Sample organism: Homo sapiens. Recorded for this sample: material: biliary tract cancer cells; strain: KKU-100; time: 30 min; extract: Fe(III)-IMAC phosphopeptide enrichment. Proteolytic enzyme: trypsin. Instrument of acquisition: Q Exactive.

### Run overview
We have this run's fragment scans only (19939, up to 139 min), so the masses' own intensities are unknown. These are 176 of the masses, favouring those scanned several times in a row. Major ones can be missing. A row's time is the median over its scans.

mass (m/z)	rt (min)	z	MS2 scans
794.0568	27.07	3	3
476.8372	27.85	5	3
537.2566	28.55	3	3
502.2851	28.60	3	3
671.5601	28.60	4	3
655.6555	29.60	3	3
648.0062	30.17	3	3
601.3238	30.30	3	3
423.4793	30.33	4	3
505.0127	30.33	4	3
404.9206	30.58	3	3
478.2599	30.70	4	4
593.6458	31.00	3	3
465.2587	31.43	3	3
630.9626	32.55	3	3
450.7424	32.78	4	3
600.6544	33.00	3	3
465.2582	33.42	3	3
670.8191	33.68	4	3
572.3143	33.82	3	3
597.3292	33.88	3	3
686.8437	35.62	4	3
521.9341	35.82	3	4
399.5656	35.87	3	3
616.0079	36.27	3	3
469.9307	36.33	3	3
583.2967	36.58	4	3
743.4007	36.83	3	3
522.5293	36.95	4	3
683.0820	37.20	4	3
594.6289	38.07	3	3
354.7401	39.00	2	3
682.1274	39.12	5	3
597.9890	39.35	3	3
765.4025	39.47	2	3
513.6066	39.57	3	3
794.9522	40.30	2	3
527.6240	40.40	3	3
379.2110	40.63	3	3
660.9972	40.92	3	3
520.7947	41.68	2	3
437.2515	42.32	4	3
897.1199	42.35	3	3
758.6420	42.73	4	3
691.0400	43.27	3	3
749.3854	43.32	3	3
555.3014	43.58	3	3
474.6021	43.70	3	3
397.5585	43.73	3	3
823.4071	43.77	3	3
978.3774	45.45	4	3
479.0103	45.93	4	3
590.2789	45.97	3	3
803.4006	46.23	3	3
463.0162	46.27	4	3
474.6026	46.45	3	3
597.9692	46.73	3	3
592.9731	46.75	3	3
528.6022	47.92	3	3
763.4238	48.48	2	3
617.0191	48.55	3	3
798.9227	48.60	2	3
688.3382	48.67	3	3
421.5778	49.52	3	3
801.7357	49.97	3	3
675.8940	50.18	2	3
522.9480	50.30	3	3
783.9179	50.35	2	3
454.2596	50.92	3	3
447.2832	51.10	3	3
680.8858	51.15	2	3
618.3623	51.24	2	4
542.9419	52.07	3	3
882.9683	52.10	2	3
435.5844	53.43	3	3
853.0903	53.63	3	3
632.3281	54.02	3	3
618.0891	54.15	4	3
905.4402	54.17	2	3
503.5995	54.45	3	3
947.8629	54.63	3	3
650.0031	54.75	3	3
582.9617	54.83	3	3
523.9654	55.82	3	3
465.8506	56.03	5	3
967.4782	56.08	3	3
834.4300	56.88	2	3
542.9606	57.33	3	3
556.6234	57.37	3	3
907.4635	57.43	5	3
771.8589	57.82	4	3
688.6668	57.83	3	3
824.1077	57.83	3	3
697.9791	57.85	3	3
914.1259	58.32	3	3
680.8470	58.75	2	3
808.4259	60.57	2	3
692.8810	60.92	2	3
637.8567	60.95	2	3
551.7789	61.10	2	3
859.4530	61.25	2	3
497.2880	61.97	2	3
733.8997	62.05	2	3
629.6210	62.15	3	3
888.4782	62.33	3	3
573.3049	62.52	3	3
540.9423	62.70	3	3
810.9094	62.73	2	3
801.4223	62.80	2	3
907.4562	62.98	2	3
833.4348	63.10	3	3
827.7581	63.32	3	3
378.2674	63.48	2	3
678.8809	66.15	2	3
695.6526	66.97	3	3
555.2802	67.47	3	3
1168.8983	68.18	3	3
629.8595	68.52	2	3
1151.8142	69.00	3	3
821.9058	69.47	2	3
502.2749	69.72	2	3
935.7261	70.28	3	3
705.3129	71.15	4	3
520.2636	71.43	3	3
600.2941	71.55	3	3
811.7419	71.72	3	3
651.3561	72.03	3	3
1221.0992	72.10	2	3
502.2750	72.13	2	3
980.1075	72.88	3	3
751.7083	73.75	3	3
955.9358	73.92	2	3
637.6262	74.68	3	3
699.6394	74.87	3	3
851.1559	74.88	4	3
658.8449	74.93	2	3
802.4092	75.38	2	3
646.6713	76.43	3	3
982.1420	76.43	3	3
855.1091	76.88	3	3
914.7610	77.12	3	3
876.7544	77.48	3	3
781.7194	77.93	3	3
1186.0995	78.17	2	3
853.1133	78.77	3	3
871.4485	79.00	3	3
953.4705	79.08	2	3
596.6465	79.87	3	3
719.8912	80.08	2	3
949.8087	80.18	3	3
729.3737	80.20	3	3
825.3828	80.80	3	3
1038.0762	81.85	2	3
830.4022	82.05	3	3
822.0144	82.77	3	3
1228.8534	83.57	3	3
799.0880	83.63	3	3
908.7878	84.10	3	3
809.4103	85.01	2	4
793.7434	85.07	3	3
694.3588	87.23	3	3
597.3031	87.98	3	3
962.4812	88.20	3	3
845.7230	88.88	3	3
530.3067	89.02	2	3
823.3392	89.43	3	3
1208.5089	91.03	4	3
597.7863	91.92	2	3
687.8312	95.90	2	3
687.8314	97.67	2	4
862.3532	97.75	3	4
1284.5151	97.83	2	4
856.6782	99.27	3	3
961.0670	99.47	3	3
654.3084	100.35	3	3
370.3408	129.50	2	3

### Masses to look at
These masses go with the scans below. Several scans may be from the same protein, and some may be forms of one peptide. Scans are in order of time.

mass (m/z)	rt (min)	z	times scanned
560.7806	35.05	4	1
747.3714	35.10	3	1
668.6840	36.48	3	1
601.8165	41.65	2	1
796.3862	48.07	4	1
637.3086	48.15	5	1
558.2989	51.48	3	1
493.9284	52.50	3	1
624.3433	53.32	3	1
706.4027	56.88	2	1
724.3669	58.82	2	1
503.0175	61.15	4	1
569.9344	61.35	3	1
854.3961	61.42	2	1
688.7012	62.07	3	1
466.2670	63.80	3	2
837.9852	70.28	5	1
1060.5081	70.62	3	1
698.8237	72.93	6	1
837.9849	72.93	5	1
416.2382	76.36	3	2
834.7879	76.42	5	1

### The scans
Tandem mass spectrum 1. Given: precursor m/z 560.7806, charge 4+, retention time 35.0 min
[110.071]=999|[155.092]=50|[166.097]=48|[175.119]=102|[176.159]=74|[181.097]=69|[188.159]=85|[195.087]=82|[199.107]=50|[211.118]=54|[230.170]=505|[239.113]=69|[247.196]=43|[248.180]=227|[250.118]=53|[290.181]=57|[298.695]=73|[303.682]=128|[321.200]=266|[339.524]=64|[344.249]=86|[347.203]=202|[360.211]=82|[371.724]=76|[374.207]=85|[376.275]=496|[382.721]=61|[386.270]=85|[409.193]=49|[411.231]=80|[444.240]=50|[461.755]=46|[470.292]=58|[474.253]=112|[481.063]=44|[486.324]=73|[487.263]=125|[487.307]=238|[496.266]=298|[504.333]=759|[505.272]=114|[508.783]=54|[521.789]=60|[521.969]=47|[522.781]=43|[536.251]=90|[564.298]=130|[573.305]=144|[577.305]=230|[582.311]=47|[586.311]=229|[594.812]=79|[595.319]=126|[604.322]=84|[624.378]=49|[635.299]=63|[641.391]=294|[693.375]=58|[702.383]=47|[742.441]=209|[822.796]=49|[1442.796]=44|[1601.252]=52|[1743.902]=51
Annotation:
m/z 110.07: imm(H)
m/z 504.33: y2
m/z 230.17: tag ion
m/z 376.28: y1
m/z 641.39: y3
m/z 321.20: y3++
m/z 487.31: y2-NH3
m/z 742.44: y4
m/z 347.20: b4-H3PO4++
m/z 505.27: b8-H3PO4++
m/z 386.27: b1
m/z 411.23: b6-H3PO4++
m/z 371.72: y4++
m/z 486.32: y2-H2O
m/z 239.11: int. TH
m/z 382.72: b5-H3PO4++
m/z 470.29: b2-NH3
m/z 211.12: int. TH-CO
m/z 624.38: b3
m/z 461.76: b7-H3PO4++
Best match: [TMT6plex]-RTHS[Phospho]AGTSPT[Phospho]ITHQK[TMT6plex]
Conf.: favoured, 65%
Lower-ranked matches: [TMT6plex]-RTHS[Phospho]AGTS[Phospho]PTITHQK[TMT6plex] (outside chance, 25%)
Localization is not certain.
From: Insulin receptor substrate 1 (IRS1, P35568)

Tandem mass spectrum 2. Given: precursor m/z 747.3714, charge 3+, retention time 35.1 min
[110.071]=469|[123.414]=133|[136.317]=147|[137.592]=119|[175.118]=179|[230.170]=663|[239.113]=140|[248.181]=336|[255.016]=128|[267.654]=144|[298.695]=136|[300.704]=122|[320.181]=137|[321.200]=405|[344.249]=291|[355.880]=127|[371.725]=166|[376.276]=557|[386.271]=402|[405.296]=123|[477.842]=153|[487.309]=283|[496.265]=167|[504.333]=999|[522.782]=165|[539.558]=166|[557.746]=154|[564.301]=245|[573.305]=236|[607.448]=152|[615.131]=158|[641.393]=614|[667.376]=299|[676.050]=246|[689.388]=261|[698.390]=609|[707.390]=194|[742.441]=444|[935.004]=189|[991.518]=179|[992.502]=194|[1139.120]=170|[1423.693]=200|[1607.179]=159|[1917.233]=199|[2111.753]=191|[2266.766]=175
Annotation:
m/z 504.33: y2
m/z 230.17: tag ion
m/z 641.39: y3
m/z 376.28: y1
m/z 110.07: imm(H)
m/z 742.44: y4
m/z 321.20: y3++
m/z 386.27: b1
m/z 487.31: y2-NH3
m/z 371.73: y4++
Best match: [TMT6plex]-RTHS[Phospho]AGT[Phospho]SPTITHQK[TMT6plex]
Conf.: outside chance, 15%
Lower-ranked matches: [TMT6plex]-RTHS[Phospho]AGTS[Phospho]PTITHQK[TMT6plex] (outside chance, 15%); [TMT6plex]-RT[Phospho]HS[Phospho]AGTSPTITHQK[TMT6plex] (outside chance, 10%); [TMT6plex]-RTHSAGT[Phospho]S[Phospho]PTITHQK[TMT6plex] (outside chance, 10%)
Localization is not certain.
From: Insulin receptor substrate 1 (IRS1, P35568), if the peptide is right

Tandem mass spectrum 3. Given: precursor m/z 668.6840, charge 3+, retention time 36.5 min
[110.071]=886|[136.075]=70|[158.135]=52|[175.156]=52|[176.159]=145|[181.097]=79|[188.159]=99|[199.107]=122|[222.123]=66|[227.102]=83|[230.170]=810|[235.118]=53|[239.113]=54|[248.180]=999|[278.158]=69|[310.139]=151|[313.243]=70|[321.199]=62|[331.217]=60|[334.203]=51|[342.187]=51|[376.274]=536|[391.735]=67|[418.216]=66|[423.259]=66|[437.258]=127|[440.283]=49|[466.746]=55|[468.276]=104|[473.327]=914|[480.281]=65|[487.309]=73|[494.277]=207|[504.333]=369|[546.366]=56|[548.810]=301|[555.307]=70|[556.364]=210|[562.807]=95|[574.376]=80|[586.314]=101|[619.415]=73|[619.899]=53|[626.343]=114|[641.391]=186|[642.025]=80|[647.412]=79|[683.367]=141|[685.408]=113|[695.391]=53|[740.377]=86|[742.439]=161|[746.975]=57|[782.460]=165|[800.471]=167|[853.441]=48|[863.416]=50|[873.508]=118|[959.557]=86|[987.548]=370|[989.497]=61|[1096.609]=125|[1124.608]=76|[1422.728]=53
Annotation:
m/z 110.07: imm(H)
m/z 230.17: tag ion
m/z 376.27: y1
m/z 504.33: y2
m/z 641.39: y3
m/z 742.44: y4
m/z 683.37: b5
m/z 626.34: b4
m/z 468.28: b2
m/z 487.31: y2-NH3
m/z 555.31: b3
m/z 278.16: b3++
m/z 321.20: y3++
m/z 331.22: b1
m/z 342.19: b5++
m/z 440.28: a2
m/z 853.44: b7-H3PO4
Best match: [TMT6plex]-THSAGTS[Phospho]PTITHQK[TMT6plex]
Conf.: uncertain, 50%
Lower-ranked matches: [TMT6plex]-THSAGT[Phospho]SPTITHQK[TMT6plex] (outside chance, 35%); [TMT6plex]-THSAGTSPT[Phospho]ITHQK[TMT6plex] (outside chance, 10%)
Localization is not certain.
From: Insulin receptor substrate 1 (IRS1, P35568)

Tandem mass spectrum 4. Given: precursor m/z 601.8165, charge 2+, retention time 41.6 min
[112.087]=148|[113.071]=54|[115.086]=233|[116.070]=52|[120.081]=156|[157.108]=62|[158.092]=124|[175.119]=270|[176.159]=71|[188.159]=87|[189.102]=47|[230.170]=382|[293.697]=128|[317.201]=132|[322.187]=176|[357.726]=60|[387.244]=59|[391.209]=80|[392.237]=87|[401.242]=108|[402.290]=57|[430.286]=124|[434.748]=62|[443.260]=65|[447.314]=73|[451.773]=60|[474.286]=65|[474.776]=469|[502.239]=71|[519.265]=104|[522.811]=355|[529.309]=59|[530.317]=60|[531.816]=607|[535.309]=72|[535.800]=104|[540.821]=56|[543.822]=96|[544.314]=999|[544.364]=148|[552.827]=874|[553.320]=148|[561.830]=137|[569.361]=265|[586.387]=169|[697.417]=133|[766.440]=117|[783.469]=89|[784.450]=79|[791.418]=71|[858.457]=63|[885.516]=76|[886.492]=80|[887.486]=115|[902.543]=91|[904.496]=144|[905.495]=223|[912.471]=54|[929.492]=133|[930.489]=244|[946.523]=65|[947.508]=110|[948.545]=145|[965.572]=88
Annotation:
m/z 552.83: precursor-H3PO4++
m/z 230.17: tag ion
m/z 175.12: y1
m/z 569.36: b3-NH3
m/z 322.19: y2
m/z 586.39: b3
m/z 120.08: imm(F)
m/z 112.09: imm(R-NH3)
m/z 697.42: b4-NH3
m/z 317.20: b1
m/z 430.29: b2
m/z 158.09: y1-NH3
m/z 519.27: y4-H3PO4
m/z 783.47: b5-H3PO4
m/z 392.24: b5-H3PO4++
m/z 391.21: y3-H3PO4
m/z 157.11: y1-H2O
m/z 357.73: b4++
m/z 402.29: a2
Best match: [TMT6plex]-SLRQS[Phospho]FR
Conf.: secure, 99%
Lower-ranked matches: none
From: Lethal(2) giant larvae protein homolog 1 (LLGL1, Q15334) (or a close relative)

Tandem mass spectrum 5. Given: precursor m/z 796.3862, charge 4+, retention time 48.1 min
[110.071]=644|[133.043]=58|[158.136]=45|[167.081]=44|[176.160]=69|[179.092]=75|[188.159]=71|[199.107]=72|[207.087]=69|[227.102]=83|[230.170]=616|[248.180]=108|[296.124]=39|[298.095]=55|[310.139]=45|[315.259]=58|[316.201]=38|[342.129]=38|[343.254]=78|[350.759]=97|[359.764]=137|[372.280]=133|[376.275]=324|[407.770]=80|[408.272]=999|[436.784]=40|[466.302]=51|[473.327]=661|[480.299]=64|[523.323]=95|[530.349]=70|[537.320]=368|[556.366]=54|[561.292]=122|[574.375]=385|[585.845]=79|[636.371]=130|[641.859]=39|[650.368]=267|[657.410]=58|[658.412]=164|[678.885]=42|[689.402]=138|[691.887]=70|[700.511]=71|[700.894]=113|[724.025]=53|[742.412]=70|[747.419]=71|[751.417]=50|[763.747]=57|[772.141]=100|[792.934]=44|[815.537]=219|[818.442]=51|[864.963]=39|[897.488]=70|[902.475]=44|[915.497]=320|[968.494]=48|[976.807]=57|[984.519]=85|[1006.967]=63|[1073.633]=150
Annotation:
m/z 408.27: b3++
m/z 473.33: y2
m/z 110.07: imm(H)
m/z 230.17: tag ion
m/z 574.38: y3
m/z 537.32: b6++
m/z 376.28: y1
m/z 915.50: y6
m/z 650.37: b8++
m/z 815.54: b3
m/z 1073.63: b6
m/z 689.40: y4
m/z 561.29: y8-H2O++
m/z 350.76: b2++
m/z 984.52: y7-H2O
m/z 227.10: int. PE
m/z 585.85: b7++
m/z 343.25: b1
m/z 199.11: int. TP
m/z 700.51: b2
m/z 691.89: b9-H3PO4++
m/z 742.41: b10-H3PO4++
m/z 897.49: y6-H2O
m/z 480.30: b5++
m/z 133.04: imm(C(cam))
m/z 315.26: a1
m/z 298.10: int. C[Carbamidomethyl]H
m/z 556.37: y3-H2O
m/z 818.44: y5
m/z 792.93: b11-H3PO4++
m/z 436.78: b4++
m/z 864.96: b13-H3PO4++
m/z 641.86: b8-NH3++
m/z 342.13: int. PED
Best match: [TMT6plex]-IK[TMT6plex]N[Deamidated]GSNPET[Phospho]TTSGGC[Carbamidomethyl]HSPEDTPK[TMT6plex]
Conf.: probable, 90%
Lower-ranked matches: none
From: Golgin subfamily A member 2 (GOLGA2, Q08379)

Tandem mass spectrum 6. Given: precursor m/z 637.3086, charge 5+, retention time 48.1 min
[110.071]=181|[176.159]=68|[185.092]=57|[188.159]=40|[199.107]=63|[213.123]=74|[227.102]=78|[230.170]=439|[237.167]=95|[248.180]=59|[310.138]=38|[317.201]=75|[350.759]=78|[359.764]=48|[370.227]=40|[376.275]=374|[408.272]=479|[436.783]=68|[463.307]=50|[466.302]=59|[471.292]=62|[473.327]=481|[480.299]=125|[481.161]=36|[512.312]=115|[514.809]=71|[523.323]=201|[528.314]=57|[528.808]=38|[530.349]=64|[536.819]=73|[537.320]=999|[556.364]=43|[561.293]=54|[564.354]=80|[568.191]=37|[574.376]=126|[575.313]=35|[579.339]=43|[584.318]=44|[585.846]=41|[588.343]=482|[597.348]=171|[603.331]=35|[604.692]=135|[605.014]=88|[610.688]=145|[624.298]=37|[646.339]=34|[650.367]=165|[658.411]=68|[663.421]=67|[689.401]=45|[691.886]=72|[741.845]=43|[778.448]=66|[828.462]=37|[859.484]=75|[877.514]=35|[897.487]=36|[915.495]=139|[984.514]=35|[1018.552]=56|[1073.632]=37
The same neutral mass as scan 5, in a different charge state and at about the same time. Shared peaks include scan 5's b6++, b7++, b8++, y1, y2, y3, y4 and y6.
Annotation:
m/z 537.32: b6++
m/z 473.33: y2
m/z 408.27: b3++
m/z 230.17: tag ion
m/z 376.28: y1
m/z 110.07: imm(H)
m/z 650.37: b8++
m/z 915.50: y6
m/z 574.38: y3
m/z 480.30: b5++
m/z 237.17: y2++
m/z 350.76: b2++
m/z 227.10: int. PE
m/z 691.89: b9-H3PO4++
m/z 436.78: b4++
m/z 199.11: int. TP
m/z 471.29: b5-H2O++
m/z 185.09: int. SP
m/z 528.31: b6-H2O++
m/z 561.29: y8-H2O++
m/z 689.40: y4
m/z 741.85: y12-H2O++
m/z 556.36: y3-H2O
m/z 585.85: b7++
m/z 528.81: b6-NH3++
m/z 1073.63: b6
m/z 897.49: y6-H2O
m/z 984.51: y7-H2O
Best match: [TMT6plex]-IK[TMT6plex]N[Deamidated]GSNPET[Phospho]TTSGGC[Carbamidomethyl]HSPEDTPK[TMT6plex]
Conf.: probable, 90%
Lower-ranked matches: none
From: Golgin subfamily A member 2 (GOLGA2, Q08379)

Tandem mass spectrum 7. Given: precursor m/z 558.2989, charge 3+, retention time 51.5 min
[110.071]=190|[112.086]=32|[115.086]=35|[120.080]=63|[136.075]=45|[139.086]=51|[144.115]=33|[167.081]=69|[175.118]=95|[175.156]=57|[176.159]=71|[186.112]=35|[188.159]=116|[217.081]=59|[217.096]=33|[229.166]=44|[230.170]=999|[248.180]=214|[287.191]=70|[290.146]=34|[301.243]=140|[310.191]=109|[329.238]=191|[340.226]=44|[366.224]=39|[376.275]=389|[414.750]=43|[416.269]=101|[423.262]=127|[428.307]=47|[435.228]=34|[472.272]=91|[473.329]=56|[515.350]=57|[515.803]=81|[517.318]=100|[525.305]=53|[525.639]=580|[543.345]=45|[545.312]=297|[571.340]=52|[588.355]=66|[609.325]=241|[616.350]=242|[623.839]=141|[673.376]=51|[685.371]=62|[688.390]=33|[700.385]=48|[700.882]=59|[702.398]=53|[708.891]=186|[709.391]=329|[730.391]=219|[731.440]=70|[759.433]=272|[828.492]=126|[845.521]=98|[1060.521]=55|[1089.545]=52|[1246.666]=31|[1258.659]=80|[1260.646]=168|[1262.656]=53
Annotation:
m/z 230.17: tag ion
m/z 525.64: precursor-H3PO4+++
m/z 376.28: y1
m/z 545.31: b3
m/z 616.35: b4
m/z 730.39: b5
m/z 329.24: b1
m/z 623.84: y9-H3PO4++
m/z 301.24: a1
m/z 423.26: y5-H3PO4++
m/z 416.27: b2
m/z 517.32: a3
m/z 845.52: y5-H3PO4
m/z 515.80: y7-H3PO4++
m/z 588.36: a4
m/z 120.08: imm(F)
m/z 515.35: y2-NH3
m/z 702.40: a5
m/z 340.23: y3++
m/z 112.09: imm(R-NH3)
m/z 1246.67: y9-H3PO4
Best match: [TMT6plex]-VSEANPS[Phospho]FRK[TMT6plex]
Conf.: secure, 99%
Lower-ranked matches: none
From: Protocadherin beta-2 (PCDHB2, Q9Y5E7) (or a close relative)

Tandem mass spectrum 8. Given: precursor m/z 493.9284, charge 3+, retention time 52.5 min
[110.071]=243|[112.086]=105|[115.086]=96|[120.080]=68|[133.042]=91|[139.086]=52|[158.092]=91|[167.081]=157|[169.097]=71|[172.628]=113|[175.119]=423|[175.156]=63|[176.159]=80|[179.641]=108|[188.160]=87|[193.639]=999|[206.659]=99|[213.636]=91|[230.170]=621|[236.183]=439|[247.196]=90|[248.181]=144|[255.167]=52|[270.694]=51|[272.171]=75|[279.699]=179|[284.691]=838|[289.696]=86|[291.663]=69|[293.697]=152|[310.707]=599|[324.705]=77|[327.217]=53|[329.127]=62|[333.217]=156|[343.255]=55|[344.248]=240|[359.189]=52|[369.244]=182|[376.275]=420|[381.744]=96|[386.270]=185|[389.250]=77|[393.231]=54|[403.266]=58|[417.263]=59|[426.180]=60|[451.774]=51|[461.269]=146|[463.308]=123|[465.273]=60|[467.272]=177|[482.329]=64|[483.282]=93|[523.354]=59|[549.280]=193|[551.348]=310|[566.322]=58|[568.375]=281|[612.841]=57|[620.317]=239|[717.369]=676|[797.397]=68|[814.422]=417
Annotation:
m/z 193.64: b1++
m/z 284.69: b3-H3PO4++
m/z 717.37: y6
m/z 230.17: tag ion
m/z 175.12: y1
m/z 814.42: y7
m/z 568.38: b3-H3PO4
m/z 620.32: y5
m/z 549.28: y4
m/z 386.27: b1
m/z 333.22: b4-H3PO4++
m/z 461.27: precursor-H3PO4+++
m/z 112.09: imm(R-NH3)
m/z 381.74: b5-H3PO4++
m/z 158.09: y1-NH3
m/z 133.04: imm(C(cam))
m/z 389.25: y3
m/z 169.10: int. PA
m/z 797.40: y7-NH3
m/z 482.33: b2-NH3
m/z 329.13: int. PAC[Carbamidomethyl]
m/z 426.18: int. PPAC[Carbamidomethyl]
m/z 417.26: b6-H3PO4++
m/z 359.19: y6++
Best match: [TMT6plex]-RLS[Phospho]PPAC[Carbamidomethyl]TLR
Conf.: secure, 99%
Lower-ranked matches: none
From: Homeobox protein MSX-1 (MSX1, P28360)

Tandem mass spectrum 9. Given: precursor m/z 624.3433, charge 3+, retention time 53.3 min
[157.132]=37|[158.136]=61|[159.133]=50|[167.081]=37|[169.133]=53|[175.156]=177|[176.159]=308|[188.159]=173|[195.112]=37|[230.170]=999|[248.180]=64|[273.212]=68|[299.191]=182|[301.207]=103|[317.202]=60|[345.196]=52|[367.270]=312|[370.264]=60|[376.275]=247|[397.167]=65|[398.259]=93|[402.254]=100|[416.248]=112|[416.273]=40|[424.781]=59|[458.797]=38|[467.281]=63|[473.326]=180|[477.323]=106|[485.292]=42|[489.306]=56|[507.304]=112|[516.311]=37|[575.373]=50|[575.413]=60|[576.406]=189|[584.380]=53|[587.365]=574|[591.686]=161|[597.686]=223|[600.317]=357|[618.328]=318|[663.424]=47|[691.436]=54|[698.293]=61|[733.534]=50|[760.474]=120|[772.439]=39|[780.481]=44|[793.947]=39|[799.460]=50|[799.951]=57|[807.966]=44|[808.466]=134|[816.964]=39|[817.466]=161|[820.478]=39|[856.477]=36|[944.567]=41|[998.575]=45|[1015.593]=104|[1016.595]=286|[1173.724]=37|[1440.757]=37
Annotation:
m/z 230.17: tag ion
m/z 587.37: y6++
m/z 600.32: b4-H3PO4
m/z 618.33: precursor-H2O+++
m/z 367.27: y2++
m/z 376.28: y1
m/z 591.69: precursor-H3PO4+++
m/z 398.26: b2-H2O
m/z 698.29: b4
m/z 317.20: b1
m/z 424.78: y3++
m/z 489.31: y4++
m/z 733.53: y2
m/z 485.29: b3-H3PO4
m/z 416.27: b2
m/z 1173.72: y6
Best match: [TMT6plex]-SVS[Phospho]DPVEDK[TMT6plex]K[TMT6plex]
Conf.: favoured, 80%
Lower-ranked matches: [TMT6plex]-S[Phospho]VSDPVEDK[TMT6plex]K[TMT6plex] (outside chance, 20%)
Localization is not certain.
From: Biorientation of chromosomes in cell division protein 1-like 1 (BOD1L1, Q8NFC6)

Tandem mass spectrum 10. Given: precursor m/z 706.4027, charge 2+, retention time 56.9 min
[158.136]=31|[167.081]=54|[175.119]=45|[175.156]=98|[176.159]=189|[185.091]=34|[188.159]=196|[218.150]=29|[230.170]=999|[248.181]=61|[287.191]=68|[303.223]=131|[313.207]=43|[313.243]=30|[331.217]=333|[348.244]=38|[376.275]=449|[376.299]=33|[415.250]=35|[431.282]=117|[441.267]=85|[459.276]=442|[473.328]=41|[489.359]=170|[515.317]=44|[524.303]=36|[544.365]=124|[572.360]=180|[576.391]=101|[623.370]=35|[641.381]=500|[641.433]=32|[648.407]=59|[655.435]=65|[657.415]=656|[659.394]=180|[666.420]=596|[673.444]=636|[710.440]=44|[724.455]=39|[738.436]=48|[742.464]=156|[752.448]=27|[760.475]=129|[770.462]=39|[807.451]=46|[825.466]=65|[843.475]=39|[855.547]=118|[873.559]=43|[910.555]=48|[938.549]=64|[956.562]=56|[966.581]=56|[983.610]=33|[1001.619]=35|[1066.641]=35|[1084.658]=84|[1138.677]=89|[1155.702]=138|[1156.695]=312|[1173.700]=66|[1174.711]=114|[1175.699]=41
Annotation:
m/z 230.17: tag ion
m/z 657.42: precursor-H3PO4++
m/z 673.44: y4
m/z 641.38: b4-H3PO4
m/z 376.28: y1
m/z 459.28: b2
m/z 331.22: b1
m/z 572.36: b3
m/z 489.36: y2
m/z 742.46: y5-H3PO4
m/z 303.22: a1
m/z 544.37: a3
m/z 855.55: y6-H3PO4
m/z 431.28: a2
m/z 576.39: y3
m/z 441.27: b2-H2O
m/z 825.47: b6-H3PO4
m/z 655.44: y4-H2O
m/z 938.55: b7-H3PO4
m/z 167.08: int. PS-H2O
m/z 738.44: b5-H3PO4
m/z 185.09: int. PS
m/z 983.61: y7-H3PO4
Best match: [TMT6plex]-TQLS[Phospho]PSIK[TMT6plex]
Conf.: secure, 99%
Lower-ranked matches: none
From: Biorientation of chromosomes in cell division protein 1-like 1 (BOD1L1, Q8NFC6)

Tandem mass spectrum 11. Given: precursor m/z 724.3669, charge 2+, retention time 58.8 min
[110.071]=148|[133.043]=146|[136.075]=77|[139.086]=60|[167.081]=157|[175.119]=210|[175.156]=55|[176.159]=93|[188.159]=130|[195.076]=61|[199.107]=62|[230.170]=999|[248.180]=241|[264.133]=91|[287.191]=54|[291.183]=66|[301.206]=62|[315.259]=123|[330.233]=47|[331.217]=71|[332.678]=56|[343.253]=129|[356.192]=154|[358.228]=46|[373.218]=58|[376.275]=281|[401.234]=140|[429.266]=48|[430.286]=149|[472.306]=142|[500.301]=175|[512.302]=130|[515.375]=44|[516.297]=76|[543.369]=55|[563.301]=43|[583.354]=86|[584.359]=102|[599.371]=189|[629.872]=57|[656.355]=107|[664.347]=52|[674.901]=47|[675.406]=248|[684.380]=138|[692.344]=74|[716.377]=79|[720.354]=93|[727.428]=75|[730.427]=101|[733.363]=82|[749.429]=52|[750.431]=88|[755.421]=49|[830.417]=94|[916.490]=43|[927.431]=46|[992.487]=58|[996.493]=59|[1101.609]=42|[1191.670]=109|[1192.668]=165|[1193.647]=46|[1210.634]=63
Annotation:
m/z 230.17: tag ion
m/z 376.28: y1
m/z 430.29: b2
m/z 133.04: imm(C(cam))
m/z 343.25: b1
m/z 315.26: a1
m/z 543.37: b3
m/z 515.38: a3
Best match: [TMT6plex]-ISIC[Carbamidomethyl]S[Phospho]SDK[TMT6plex]
Conf.: outside chance, 20%
Lower-ranked matches: [TMT6plex]-ISIC[Carbamidomethyl]SS[Phospho]DK[TMT6plex] (outside chance, 15%)
Localization is not certain.
From: Histone deacetylase 1 (HDAC1, Q13547), if the peptide is right

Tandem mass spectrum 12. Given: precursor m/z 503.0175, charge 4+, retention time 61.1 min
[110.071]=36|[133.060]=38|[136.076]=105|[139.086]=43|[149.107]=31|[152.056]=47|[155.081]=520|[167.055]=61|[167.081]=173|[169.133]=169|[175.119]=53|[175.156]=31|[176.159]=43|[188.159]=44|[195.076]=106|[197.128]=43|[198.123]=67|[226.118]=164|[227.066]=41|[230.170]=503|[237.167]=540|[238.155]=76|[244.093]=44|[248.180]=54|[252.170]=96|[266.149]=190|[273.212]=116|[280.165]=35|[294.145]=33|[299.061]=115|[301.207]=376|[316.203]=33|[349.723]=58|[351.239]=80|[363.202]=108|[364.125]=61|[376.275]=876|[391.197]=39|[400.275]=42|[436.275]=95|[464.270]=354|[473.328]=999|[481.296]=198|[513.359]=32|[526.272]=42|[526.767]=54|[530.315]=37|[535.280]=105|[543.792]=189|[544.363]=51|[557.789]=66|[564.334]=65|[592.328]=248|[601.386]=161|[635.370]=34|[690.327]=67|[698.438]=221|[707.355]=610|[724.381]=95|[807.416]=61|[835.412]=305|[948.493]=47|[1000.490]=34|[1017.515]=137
Annotation:
m/z 473.33: y2
m/z 376.28: y1
m/z 707.36: b4
m/z 237.17: y2++
m/z 155.08: int. PG
m/z 230.17: tag ion
m/z 301.21: b1
m/z 464.27: b2
m/z 835.41: b5
m/z 592.33: b3
m/z 698.44: y5
m/z 169.13: int. PV-CO
m/z 226.12: int. PGA
m/z 601.39: y4
m/z 1017.52: b7-H3PO4
m/z 273.21: a1
m/z 136.08: imm(Y)
m/z 436.28: a2
m/z 690.33: b4-NH3
m/z 564.33: a3
m/z 807.42: a5
m/z 364.13: int. S[Phospho]PV
m/z 349.72: y5++
m/z 544.36: y3
m/z 948.49: b6
m/z 244.09: int. QD
m/z 197.13: int. PV
Best match: [TMT6plex]-AYQDQIS[Phospho]PVPGAPK[TMT6plex]
Conf.: secure, 99%
Lower-ranked matches: none
From: Myocardin-related transcription factor A (MRTFA, Q969V6)

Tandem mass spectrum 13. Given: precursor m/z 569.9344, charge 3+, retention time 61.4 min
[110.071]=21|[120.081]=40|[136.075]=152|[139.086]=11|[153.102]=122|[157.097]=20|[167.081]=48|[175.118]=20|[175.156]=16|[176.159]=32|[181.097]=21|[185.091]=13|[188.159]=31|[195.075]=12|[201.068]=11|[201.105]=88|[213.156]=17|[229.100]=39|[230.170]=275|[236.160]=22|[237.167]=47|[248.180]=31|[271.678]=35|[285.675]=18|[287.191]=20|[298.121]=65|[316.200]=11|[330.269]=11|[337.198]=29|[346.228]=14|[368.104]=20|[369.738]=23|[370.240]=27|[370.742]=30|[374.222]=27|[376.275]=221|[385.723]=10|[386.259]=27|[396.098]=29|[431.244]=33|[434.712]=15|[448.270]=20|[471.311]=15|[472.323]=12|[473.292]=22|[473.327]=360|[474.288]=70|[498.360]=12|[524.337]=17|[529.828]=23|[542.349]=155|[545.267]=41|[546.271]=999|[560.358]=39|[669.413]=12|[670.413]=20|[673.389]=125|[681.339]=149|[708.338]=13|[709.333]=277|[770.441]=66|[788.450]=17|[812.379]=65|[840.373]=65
Annotation:
m/z 546.27: b4
m/z 473.33: y2
m/z 709.33: b5
m/z 230.17: tag ion
m/z 376.28: y1
m/z 542.35: y3-H3PO4
m/z 136.08: imm(Y)
m/z 681.34: a5
m/z 673.39: y4-H3PO4
m/z 201.11: int. MP-CO
m/z 770.44: y5-H3PO4
m/z 840.37: b6
m/z 812.38: a6
m/z 237.17: y2++
m/z 229.10: int. MP
m/z 271.68: y3-H3PO4++
m/z 431.24: b3
m/z 337.20: y4-H3PO4++
m/z 396.10: int. PMS[Phospho]
m/z 374.22: b2
m/z 287.19: b1
m/z 434.71: y5++
m/z 346.23: a2
m/z 385.72: y5-H3PO4++
Best match: [TMT6plex]-GSGDYMPMS[Phospho]PK[TMT6plex]
Conf.: secure, 99%
Lower-ranked matches: none
From: Insulin receptor substrate 1 (IRS1, P35568)

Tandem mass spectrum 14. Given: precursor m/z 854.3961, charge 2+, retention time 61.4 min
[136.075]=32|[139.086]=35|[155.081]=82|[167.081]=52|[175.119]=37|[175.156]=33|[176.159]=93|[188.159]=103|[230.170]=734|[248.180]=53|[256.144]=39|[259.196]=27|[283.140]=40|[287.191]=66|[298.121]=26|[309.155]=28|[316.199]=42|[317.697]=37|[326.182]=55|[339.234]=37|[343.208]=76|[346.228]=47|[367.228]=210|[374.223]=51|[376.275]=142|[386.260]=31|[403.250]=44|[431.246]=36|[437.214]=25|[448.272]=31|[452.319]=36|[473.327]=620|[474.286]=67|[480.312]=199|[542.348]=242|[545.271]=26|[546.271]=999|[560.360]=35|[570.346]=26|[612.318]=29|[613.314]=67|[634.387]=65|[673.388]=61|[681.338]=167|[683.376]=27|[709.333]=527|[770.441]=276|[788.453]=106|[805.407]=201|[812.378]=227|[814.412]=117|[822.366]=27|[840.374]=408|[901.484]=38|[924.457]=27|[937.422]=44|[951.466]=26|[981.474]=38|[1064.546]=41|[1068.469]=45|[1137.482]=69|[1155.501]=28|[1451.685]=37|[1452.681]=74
The same neutral mass as scan 13, at another charge and at about the same time. The peaks in common include scan 13's b1, b2, b3, b4, b5, b6, y1 and y2.
Annotation:
m/z 546.27: b4
m/z 230.17: tag ion
m/z 473.33: y2
m/z 709.33: b5
m/z 840.37: b6
m/z 770.44: y5-H3PO4
m/z 542.35: y3-H3PO4
m/z 812.38: a6
m/z 805.41: precursor-H3PO4++
m/z 681.34: a5
m/z 376.28: y1
m/z 1137.48: b9-H3PO4
m/z 287.19: b1
m/z 673.39: y4-H3PO4
m/z 374.22: b2
m/z 346.23: a2
m/z 1068.47: b8
m/z 403.25: a3
m/z 937.42: b7
m/z 1064.55: y7-H3PO4
m/z 901.48: y6-H3PO4
m/z 431.25: b3
m/z 136.08: imm(Y)
m/z 259.20: a1
m/z 822.37: b6-H2O
Best match: [TMT6plex]-GSGDYMPMS[Phospho]PK[TMT6plex]
Conf.: secure, 99%
Lower-ranked matches: none
From: Insulin receptor substrate 1 (IRS1, P35568)

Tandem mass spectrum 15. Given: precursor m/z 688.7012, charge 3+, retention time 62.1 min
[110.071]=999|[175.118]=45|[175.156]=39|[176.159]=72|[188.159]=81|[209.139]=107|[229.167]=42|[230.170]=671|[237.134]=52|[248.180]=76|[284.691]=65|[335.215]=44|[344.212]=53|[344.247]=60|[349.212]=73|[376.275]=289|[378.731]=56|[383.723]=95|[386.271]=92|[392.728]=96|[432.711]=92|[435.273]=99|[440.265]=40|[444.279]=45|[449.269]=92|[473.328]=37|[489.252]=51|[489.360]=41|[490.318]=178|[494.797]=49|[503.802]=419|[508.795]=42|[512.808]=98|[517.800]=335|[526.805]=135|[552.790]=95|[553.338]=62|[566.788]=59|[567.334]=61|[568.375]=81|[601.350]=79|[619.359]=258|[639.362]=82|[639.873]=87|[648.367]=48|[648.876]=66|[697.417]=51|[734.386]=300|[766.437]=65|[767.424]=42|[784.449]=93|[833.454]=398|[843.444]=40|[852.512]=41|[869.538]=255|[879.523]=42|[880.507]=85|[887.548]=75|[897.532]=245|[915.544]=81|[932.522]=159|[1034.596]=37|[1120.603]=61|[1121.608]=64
Annotation:
m/z 110.07: imm(H)
m/z 230.17: tag ion
m/z 833.45: y5
m/z 517.80: b7-H3PO4++
m/z 734.39: y4
m/z 376.28: y1
m/z 619.36: y3
m/z 897.53: b6-H3PO4
m/z 490.32: y2
m/z 932.52: y6
m/z 209.14: int. HV-CO
m/z 392.73: b5-H3PO4++
m/z 784.45: b5-H3PO4
m/z 449.27: b6-H3PO4++
m/z 432.71: b5-H2O++
m/z 386.27: b1
m/z 568.38: b3-H3PO4
m/z 601.35: y3-H2O
m/z 349.21: b4-H3PO4++
m/z 284.69: b3-H3PO4++
m/z 567.33: b8-H3PO4++
m/z 566.79: b7++
m/z 237.13: int. HV
m/z 489.25: b6-H2O++
m/z 697.42: b4-H3PO4
m/z 1034.60: b7-H3PO4
Best match: [TMT6plex]-RLS[Phospho]ESLHVVDENK[TMT6plex]
Conf.: secure, 98%
Lower-ranked matches: none
From: Biorientation of chromosomes in cell division protein 1-like 1 (BOD1L1, Q8NFC6)

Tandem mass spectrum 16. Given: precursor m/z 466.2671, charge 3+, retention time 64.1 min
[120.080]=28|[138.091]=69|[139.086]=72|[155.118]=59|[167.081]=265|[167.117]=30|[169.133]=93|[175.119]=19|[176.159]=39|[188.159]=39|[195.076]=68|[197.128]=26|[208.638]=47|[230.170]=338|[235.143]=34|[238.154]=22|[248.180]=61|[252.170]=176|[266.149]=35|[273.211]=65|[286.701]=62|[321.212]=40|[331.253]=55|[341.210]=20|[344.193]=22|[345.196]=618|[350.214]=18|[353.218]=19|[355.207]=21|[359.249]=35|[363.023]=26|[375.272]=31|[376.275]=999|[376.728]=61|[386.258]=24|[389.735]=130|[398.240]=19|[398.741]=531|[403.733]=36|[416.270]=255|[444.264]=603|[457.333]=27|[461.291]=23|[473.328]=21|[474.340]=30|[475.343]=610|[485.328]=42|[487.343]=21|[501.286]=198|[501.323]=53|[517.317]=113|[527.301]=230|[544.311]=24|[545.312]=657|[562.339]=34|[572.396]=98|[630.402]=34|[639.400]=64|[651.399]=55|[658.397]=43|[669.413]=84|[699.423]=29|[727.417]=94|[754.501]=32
Annotation:
m/z 376.28: y1
m/z 545.31: b3
m/z 345.20: b1
m/z 475.34: y2
m/z 444.26: b2
m/z 230.17: tag ion
m/z 416.27: a2
m/z 527.30: b3-H2O
m/z 517.32: a3
m/z 572.40: y3
m/z 727.42: b5-H3PO4
m/z 169.13: int. PV-CO
m/z 286.70: y3++
m/z 658.40: b4
m/z 321.21: y4-H3PO4++
m/z 359.25: y1-NH3
m/z 630.40: a4
m/z 754.50: y5-H3PO4
m/z 457.33: y2-H2O
m/z 197.13: int. PV
Best match: [TMT6plex]-DVTLS[Phospho]PVK[TMT6plex]
Conf.: secure, 99%
Lower-ranked matches: none
From: Biorientation of chromosomes in cell division protein 1-like 1 (BOD1L1, Q8NFC6)

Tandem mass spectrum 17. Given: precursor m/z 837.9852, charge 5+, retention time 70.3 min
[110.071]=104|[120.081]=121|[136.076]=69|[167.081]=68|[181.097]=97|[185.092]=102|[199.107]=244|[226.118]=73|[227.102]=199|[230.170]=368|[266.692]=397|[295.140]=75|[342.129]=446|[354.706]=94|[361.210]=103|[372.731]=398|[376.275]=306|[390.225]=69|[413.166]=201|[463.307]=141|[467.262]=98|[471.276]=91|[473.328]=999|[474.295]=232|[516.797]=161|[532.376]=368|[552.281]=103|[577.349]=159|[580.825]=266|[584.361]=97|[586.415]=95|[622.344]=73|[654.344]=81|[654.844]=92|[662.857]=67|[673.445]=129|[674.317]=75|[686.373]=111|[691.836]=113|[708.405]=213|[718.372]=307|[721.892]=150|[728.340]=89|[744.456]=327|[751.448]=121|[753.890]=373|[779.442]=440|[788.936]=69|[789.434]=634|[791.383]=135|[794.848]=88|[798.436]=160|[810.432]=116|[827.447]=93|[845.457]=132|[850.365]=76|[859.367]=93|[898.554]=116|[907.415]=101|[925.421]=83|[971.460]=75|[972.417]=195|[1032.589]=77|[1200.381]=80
Annotation:
m/z 342.13: int. PED
m/z 779.44: b5
m/z 372.73: y4++
m/z 266.69: y2++
m/z 753.89: b12++
m/z 230.17: tag ion
m/z 532.38: y2
m/z 744.46: y4
m/z 718.37: b11++
m/z 580.83: b9++
m/z 199.11: int. PE-CO
m/z 474.30: b2
m/z 708.41: b4
m/z 413.17: int. PEDA
m/z 227.10: int. PE
m/z 972.42: y15-H3PO4++
m/z 516.80: b8++
m/z 751.45: a5
m/z 810.43: b13++
m/z 110.07: imm(H)
m/z 361.21: b1
m/z 552.28: y7++
m/z 467.26: b7++
m/z 354.71: b4++
m/z 859.37: y13-H3PO4++
m/z 654.84: b10++ isotope
m/z 794.85: y12-H3PO4++
m/z 654.34: b10++
m/z 1032.59: b8
m/z 674.32: y9++
m/z 226.12: int. APG
m/z 390.23: b5++
Best match: [TMT6plex]-MLPHAPGVQM[Oxidation]QAIPEDAIPEES[Phospho]GDEDEDDPDK[TMT6plex]R
Conf.: secure, 99%
Lower-ranked matches: none
From: Histone deacetylase 1 (HDAC1, Q13547)

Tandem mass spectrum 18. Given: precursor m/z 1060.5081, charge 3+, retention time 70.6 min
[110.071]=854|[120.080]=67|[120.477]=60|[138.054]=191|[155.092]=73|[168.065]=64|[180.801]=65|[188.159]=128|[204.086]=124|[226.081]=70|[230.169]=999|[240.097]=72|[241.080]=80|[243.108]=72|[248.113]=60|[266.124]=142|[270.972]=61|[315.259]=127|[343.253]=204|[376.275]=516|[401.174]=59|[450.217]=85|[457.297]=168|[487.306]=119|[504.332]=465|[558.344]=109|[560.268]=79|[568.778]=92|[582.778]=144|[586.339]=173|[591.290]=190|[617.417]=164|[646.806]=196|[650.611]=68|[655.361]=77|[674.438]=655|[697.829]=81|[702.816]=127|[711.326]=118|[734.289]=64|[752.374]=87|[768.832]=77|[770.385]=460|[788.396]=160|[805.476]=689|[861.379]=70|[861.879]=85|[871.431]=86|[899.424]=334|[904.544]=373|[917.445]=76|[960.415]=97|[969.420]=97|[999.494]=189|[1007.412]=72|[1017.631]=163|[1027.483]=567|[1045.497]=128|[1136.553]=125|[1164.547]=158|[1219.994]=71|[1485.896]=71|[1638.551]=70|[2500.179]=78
Annotation:
m/z 230.17: tag ion
m/z 110.07: imm(H)
m/z 805.48: y5
m/z 674.44: y4
m/z 1027.48: b7-H3PO4
m/z 376.28: y1
m/z 504.33: y2
m/z 770.39: b5-H3PO4
m/z 904.54: y6
m/z 899.42: b6-H3PO4
m/z 343.25: b1
m/z 646.81: b9-H3PO4++
m/z 586.34: b3
m/z 457.30: b2
m/z 617.42: y3
m/z 1017.63: y7
m/z 1164.55: b8-H3PO4
m/z 582.78: b8-H3PO4++
m/z 266.12: int. QH
m/z 315.26: a1
m/z 487.31: y2-NH3
m/z 711.33: b10-H3PO4++
m/z 558.34: a3
m/z 861.88: b13-H3PO4++ isotope
m/z 655.36: b4-H3PO4
m/z 243.11: int. NQ
m/z 861.38: b13-H3PO4++
m/z 401.17: int. GTNQ
Best match: [TMT6plex]-LNES[Phospho]DEQHQENEGTNQLVMGIQK[TMT6plex]
Conf.: secure, 99%
Lower-ranked matches: none
From: Transcription initiation factor TFIID subunit 7 (TAF7, Q15545)

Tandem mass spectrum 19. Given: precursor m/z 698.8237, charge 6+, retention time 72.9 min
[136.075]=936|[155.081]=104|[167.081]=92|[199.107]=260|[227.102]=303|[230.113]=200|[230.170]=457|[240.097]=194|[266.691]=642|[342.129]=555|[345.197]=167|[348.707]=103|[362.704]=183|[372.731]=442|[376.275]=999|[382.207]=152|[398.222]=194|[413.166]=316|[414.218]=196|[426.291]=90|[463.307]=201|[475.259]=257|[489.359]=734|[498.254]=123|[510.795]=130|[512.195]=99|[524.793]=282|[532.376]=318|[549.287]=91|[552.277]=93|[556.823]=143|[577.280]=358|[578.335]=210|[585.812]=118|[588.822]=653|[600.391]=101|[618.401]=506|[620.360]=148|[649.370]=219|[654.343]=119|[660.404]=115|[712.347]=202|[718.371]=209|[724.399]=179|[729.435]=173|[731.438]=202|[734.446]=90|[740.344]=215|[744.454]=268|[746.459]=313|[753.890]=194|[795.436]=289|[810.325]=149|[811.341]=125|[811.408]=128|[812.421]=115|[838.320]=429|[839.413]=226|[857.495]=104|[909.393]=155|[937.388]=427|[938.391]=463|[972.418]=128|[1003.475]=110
Annotation:
m/z 588.82: b9++
m/z 266.69: y2++
m/z 342.13: int. PED
m/z 230.17: tag ion
m/z 372.73: y4++
m/z 532.38: y2
m/z 413.17: int. PEDA
m/z 795.44: b5
m/z 524.79: b8++
m/z 744.45: y4
m/z 475.26: b7++
m/z 718.37: b11++
m/z 731.44: b5-CH4SO
m/z 398.22: b5++
m/z 753.89: b12++
m/z 362.70: b4++
m/z 724.40: b4
m/z 382.21: int. PGVQ
m/z 972.42: y15-H3PO4++
m/z 654.34: b10++
m/z 660.40: b4-CH4SO
m/z 552.28: y7++
m/z 426.29: b2-CH4SO
Best match: [TMT6plex]-M[Oxidation]LPHAPGVQMQAIPEDAIPEES[Phospho]GDEDEDDPDK[TMT6plex]R via the M+2 peak
Conf.: probable, 90%
Lower-ranked matches: none
From: Histone deacetylase 1 (HDAC1, Q13547)

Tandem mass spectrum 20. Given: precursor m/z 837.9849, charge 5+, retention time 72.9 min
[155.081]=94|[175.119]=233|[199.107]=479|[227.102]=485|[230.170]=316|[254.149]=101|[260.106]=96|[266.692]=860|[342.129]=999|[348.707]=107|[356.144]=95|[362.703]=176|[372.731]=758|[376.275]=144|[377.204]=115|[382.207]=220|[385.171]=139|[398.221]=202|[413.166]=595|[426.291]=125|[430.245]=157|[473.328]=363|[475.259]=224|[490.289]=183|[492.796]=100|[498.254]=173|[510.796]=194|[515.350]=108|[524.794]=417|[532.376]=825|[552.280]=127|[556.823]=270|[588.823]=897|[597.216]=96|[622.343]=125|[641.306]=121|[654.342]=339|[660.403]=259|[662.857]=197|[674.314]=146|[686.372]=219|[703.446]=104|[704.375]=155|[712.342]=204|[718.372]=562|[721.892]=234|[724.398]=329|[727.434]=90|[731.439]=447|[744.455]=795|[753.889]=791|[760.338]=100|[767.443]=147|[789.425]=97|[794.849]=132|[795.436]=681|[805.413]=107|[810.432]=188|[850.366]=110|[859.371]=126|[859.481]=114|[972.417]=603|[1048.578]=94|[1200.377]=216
Same precursor as scan 17, but 3 min later. A modification may sit on another residue here, which would move the fragments between the two sites. Recurring here: scan 17's b12++, b13++, y2, y2++, y4, y4++, y7++ and y9++.
Annotation:
m/z 342.13: int. PED
m/z 588.82: b9++
m/z 266.69: y2++
m/z 532.38: y2
m/z 744.46: y4
m/z 753.89: b12++
m/z 372.73: y4++
m/z 795.44: b5
m/z 972.42: y15-H3PO4++
m/z 413.17: int. PEDA
m/z 718.37: b11++
m/z 227.10: int. PE
m/z 199.11: int. PE-CO
m/z 731.44: b5-CH4SO
m/z 524.79: b8++
m/z 654.34: b10++
m/z 724.40: b4
m/z 230.17: tag ion
m/z 660.40: b4-CH4SO
m/z 175.12: y1
m/z 475.26: b7++
m/z 382.21: int. PGVQ
m/z 398.22: b5++
m/z 810.43: b13++
m/z 490.29: b2
m/z 362.70: b4++
m/z 430.25: y5++
m/z 767.44: a5
m/z 674.31: y9++
m/z 794.85: y12-H3PO4++
m/z 552.28: y7++
m/z 859.37: y13-H3PO4++
m/z 426.29: b2-CH4SO
m/z 641.31: int. PGVQMQ
m/z 377.20: b1
m/z 859.48: y5
m/z 515.35: y2-NH3
m/z 254.15: int. PGV
m/z 760.34: y11++
m/z 260.11: int. QM
m/z 356.14: int. PEE
m/z 155.08: int. PG
m/z 1048.58: b8
m/z 727.43: y4-NH3
Best match: [TMT6plex]-M[Oxidation]LPHAPGVQMQAIPEDAIPEES[Phospho]GDEDEDDPDK[TMT6plex]R
Conf.: secure, 99%
Lower-ranked matches: none
From: Histone deacetylase 1 (HDAC1, Q13547)

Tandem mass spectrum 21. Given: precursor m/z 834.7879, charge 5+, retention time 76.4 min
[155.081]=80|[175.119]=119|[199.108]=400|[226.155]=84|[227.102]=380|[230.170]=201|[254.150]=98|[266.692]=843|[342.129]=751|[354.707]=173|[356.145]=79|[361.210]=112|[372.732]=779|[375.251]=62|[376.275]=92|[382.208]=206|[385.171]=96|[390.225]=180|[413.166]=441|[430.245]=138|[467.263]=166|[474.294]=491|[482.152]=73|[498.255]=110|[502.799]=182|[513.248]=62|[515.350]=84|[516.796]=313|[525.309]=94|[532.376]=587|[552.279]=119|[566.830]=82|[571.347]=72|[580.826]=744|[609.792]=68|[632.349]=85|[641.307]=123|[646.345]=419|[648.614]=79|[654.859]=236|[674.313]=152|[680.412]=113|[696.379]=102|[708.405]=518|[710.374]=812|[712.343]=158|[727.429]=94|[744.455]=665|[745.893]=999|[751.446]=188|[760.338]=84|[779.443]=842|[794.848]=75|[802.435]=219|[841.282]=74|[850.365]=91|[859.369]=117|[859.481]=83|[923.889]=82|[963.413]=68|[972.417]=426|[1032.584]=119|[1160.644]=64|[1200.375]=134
Compared with scan 20, this peptide measures about 15.98 Da lighter. Recurring here: that scan's y2++, y4, y4++, y5, y5++, y7++, y9++ and y11++. Moved by the same mass, divided by the ion's charge: that scan's b1 to 361.21, b2 to 474.29, b4 to 708.41, b4++ to 354.71, b5 to 779.44.
Annotation:
m/z 745.89: b12++
m/z 266.69: y2++
m/z 779.44: b5
m/z 710.37: b11++
m/z 372.73: y4++
m/z 342.13: int. PED
m/z 580.83: b9++
m/z 744.46: y4
m/z 532.38: y2
m/z 708.41: b4
m/z 474.29: b2
m/z 413.17: int. PEDA
m/z 972.42: y15-H3PO4++
m/z 646.35: b10++
m/z 199.11: int. PE-CO
m/z 227.10: int. PE
m/z 516.80: b8++
m/z 802.44: b13++
m/z 382.21: int. PGVQ
m/z 230.17: tag ion
m/z 751.45: a5
m/z 390.23: b5++
m/z 354.71: b4++
m/z 467.26: b7++
m/z 674.31: y9++
m/z 430.25: y5++
m/z 641.31: int. PGVQMQ
m/z 552.28: y7++
m/z 1032.58: b8
m/z 175.12: y1
m/z 859.37: y13-H3PO4++
m/z 680.41: a4
m/z 361.21: b1
m/z 254.15: int. PGV
m/z 727.43: y4-NH3
m/z 760.34: y11++
m/z 515.35: y2-NH3
m/z 859.48: y5
m/z 923.89: y14-H3PO4++
m/z 155.08: int. PG
m/z 356.15: int. PEE
m/z 794.85: y12-H3PO4++
m/z 571.35: b3
m/z 609.79: y8++
m/z 1160.64: b9
m/z 513.25: int. PGVQM
Best match: [TMT6plex]-MLPHAPGVQMQAIPEDAIPEES[Phospho]GDEDEDDPDK[TMT6plex]R
Conf.: secure, 99%
Lower-ranked matches: none
From: Histone deacetylase 1 (HDAC1, Q13547)

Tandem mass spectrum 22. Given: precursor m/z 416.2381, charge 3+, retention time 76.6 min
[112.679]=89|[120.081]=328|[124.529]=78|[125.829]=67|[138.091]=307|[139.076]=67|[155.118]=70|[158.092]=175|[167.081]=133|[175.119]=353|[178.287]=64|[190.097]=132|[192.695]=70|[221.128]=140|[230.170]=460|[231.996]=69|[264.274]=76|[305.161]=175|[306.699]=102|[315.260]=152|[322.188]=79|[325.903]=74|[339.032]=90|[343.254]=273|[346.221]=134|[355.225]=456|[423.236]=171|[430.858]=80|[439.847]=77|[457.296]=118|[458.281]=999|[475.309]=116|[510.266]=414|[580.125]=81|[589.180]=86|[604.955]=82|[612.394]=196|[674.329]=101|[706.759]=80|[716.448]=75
Annotation: no assignments
Best match: unassigned

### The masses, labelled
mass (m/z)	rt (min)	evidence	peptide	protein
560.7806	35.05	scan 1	[TMT6plex]-RTHS[Phospho]AGTSPT[Phospho]ITHQK[TMT6plex] (site uncertain)	IRS1
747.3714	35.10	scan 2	[TMT6plex]-RTHS[Phospho]AGT[Phospho]SPTITHQK[TMT6plex] (only a guess)	IRS1, if the peptide is right
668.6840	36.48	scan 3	[TMT6plex]-THSAGTS[Phospho]PTITHQK[TMT6plex] (site uncertain)	IRS1
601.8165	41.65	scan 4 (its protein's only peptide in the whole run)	[TMT6plex]-SLRQS[Phospho]FR	LLGL1 (or a close relative) (rests on one peptide)
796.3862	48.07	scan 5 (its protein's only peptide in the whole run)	[TMT6plex]-IK[TMT6plex]N[Deamidated]GSNPET[Phospho]TTSGGC[Carbamidomethyl]HSPEDTPK[TMT6plex]	GOLGA2 (rests on one peptide)
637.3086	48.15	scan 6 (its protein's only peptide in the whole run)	[TMT6plex]-IK[TMT6plex]N[Deamidated]GSNPET[Phospho]TTSGGC[Carbamidomethyl]HSPEDTPK[TMT6plex]	GOLGA2 (rests on one peptide)
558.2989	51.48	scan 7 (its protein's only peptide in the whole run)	[TMT6plex]-VSEANPS[Phospho]FRK[TMT6plex]	PCDHB2 (or a close relative) (rests on one peptide)
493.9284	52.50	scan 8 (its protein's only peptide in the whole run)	[TMT6plex]-RLS[Phospho]PPAC[Carbamidomethyl]TLR	MSX1 (rests on one peptide)
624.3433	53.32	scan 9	[TMT6plex]-SVS[Phospho]DPVEDK[TMT6plex]K[TMT6plex] (site uncertain)	BOD1L1
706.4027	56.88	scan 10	[TMT6plex]-TQLS[Phospho]PSIK[TMT6plex]	BOD1L1
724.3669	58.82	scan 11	[TMT6plex]-ISIC[Carbamidomethyl]S[Phospho]SDK[TMT6plex] (only a guess)	HDAC1, if the peptide is right
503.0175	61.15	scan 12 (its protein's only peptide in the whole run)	[TMT6plex]-AYQDQIS[Phospho]PVPGAPK[TMT6plex]	MRTFA (rests on one peptide)
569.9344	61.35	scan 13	[TMT6plex]-GSGDYMPMS[Phospho]PK[TMT6plex]	IRS1
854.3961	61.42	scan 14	[TMT6plex]-GSGDYMPMS[Phospho]PK[TMT6plex]	IRS1
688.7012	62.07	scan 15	[TMT6plex]-RLS[Phospho]ESLHVVDENK[TMT6plex]	BOD1L1
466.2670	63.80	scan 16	[TMT6plex]-DVTLS[Phospho]PVK[TMT6plex]	BOD1L1
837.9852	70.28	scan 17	[TMT6plex]-MLPHAPGVQM[Oxidation]QAIPEDAIPEES[Phospho]GDEDEDDPDK[TMT6plex]R	HDAC1
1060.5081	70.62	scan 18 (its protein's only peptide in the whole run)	[TMT6plex]-LNES[Phospho]DEQHQENEGTNQLVMGIQK[TMT6plex]	TAF7 (rests on one peptide)
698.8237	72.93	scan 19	[TMT6plex]-M[Oxidation]LPHAPGVQMQAIPEDAIPEES[Phospho]GDEDEDDPDK[TMT6plex]R via the M+2 peak	HDAC1
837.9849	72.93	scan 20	[TMT6plex]-M[Oxidation]LPHAPGVQMQAIPEDAIPEES[Phospho]GDEDEDDPDK[TMT6plex]R	HDAC1
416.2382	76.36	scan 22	not assigned	-
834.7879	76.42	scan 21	[TMT6plex]-MLPHAPGVQMQAIPEDAIPEES[Phospho]GDEDEDDPDK[TMT6plex]R	HDAC1

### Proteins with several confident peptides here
- Scans 1, 3, 13 and 14: 3 peptides of Insulin receptor substrate 1 (IRS1, P35568). These scans cover residues 524-538 and 628-638 of its 1242 residues. Scan 2 may belong here too.
- Scans 9, 10, 15 and 16: 4 peptides of Biorientation of chromosomes in cell division protein 1-like 1 (BOD1L1, Q8NFC6). These scans cover residues 633-645, 1527-1534, 2973-2982 and 3016-3023 of its 3051 residues.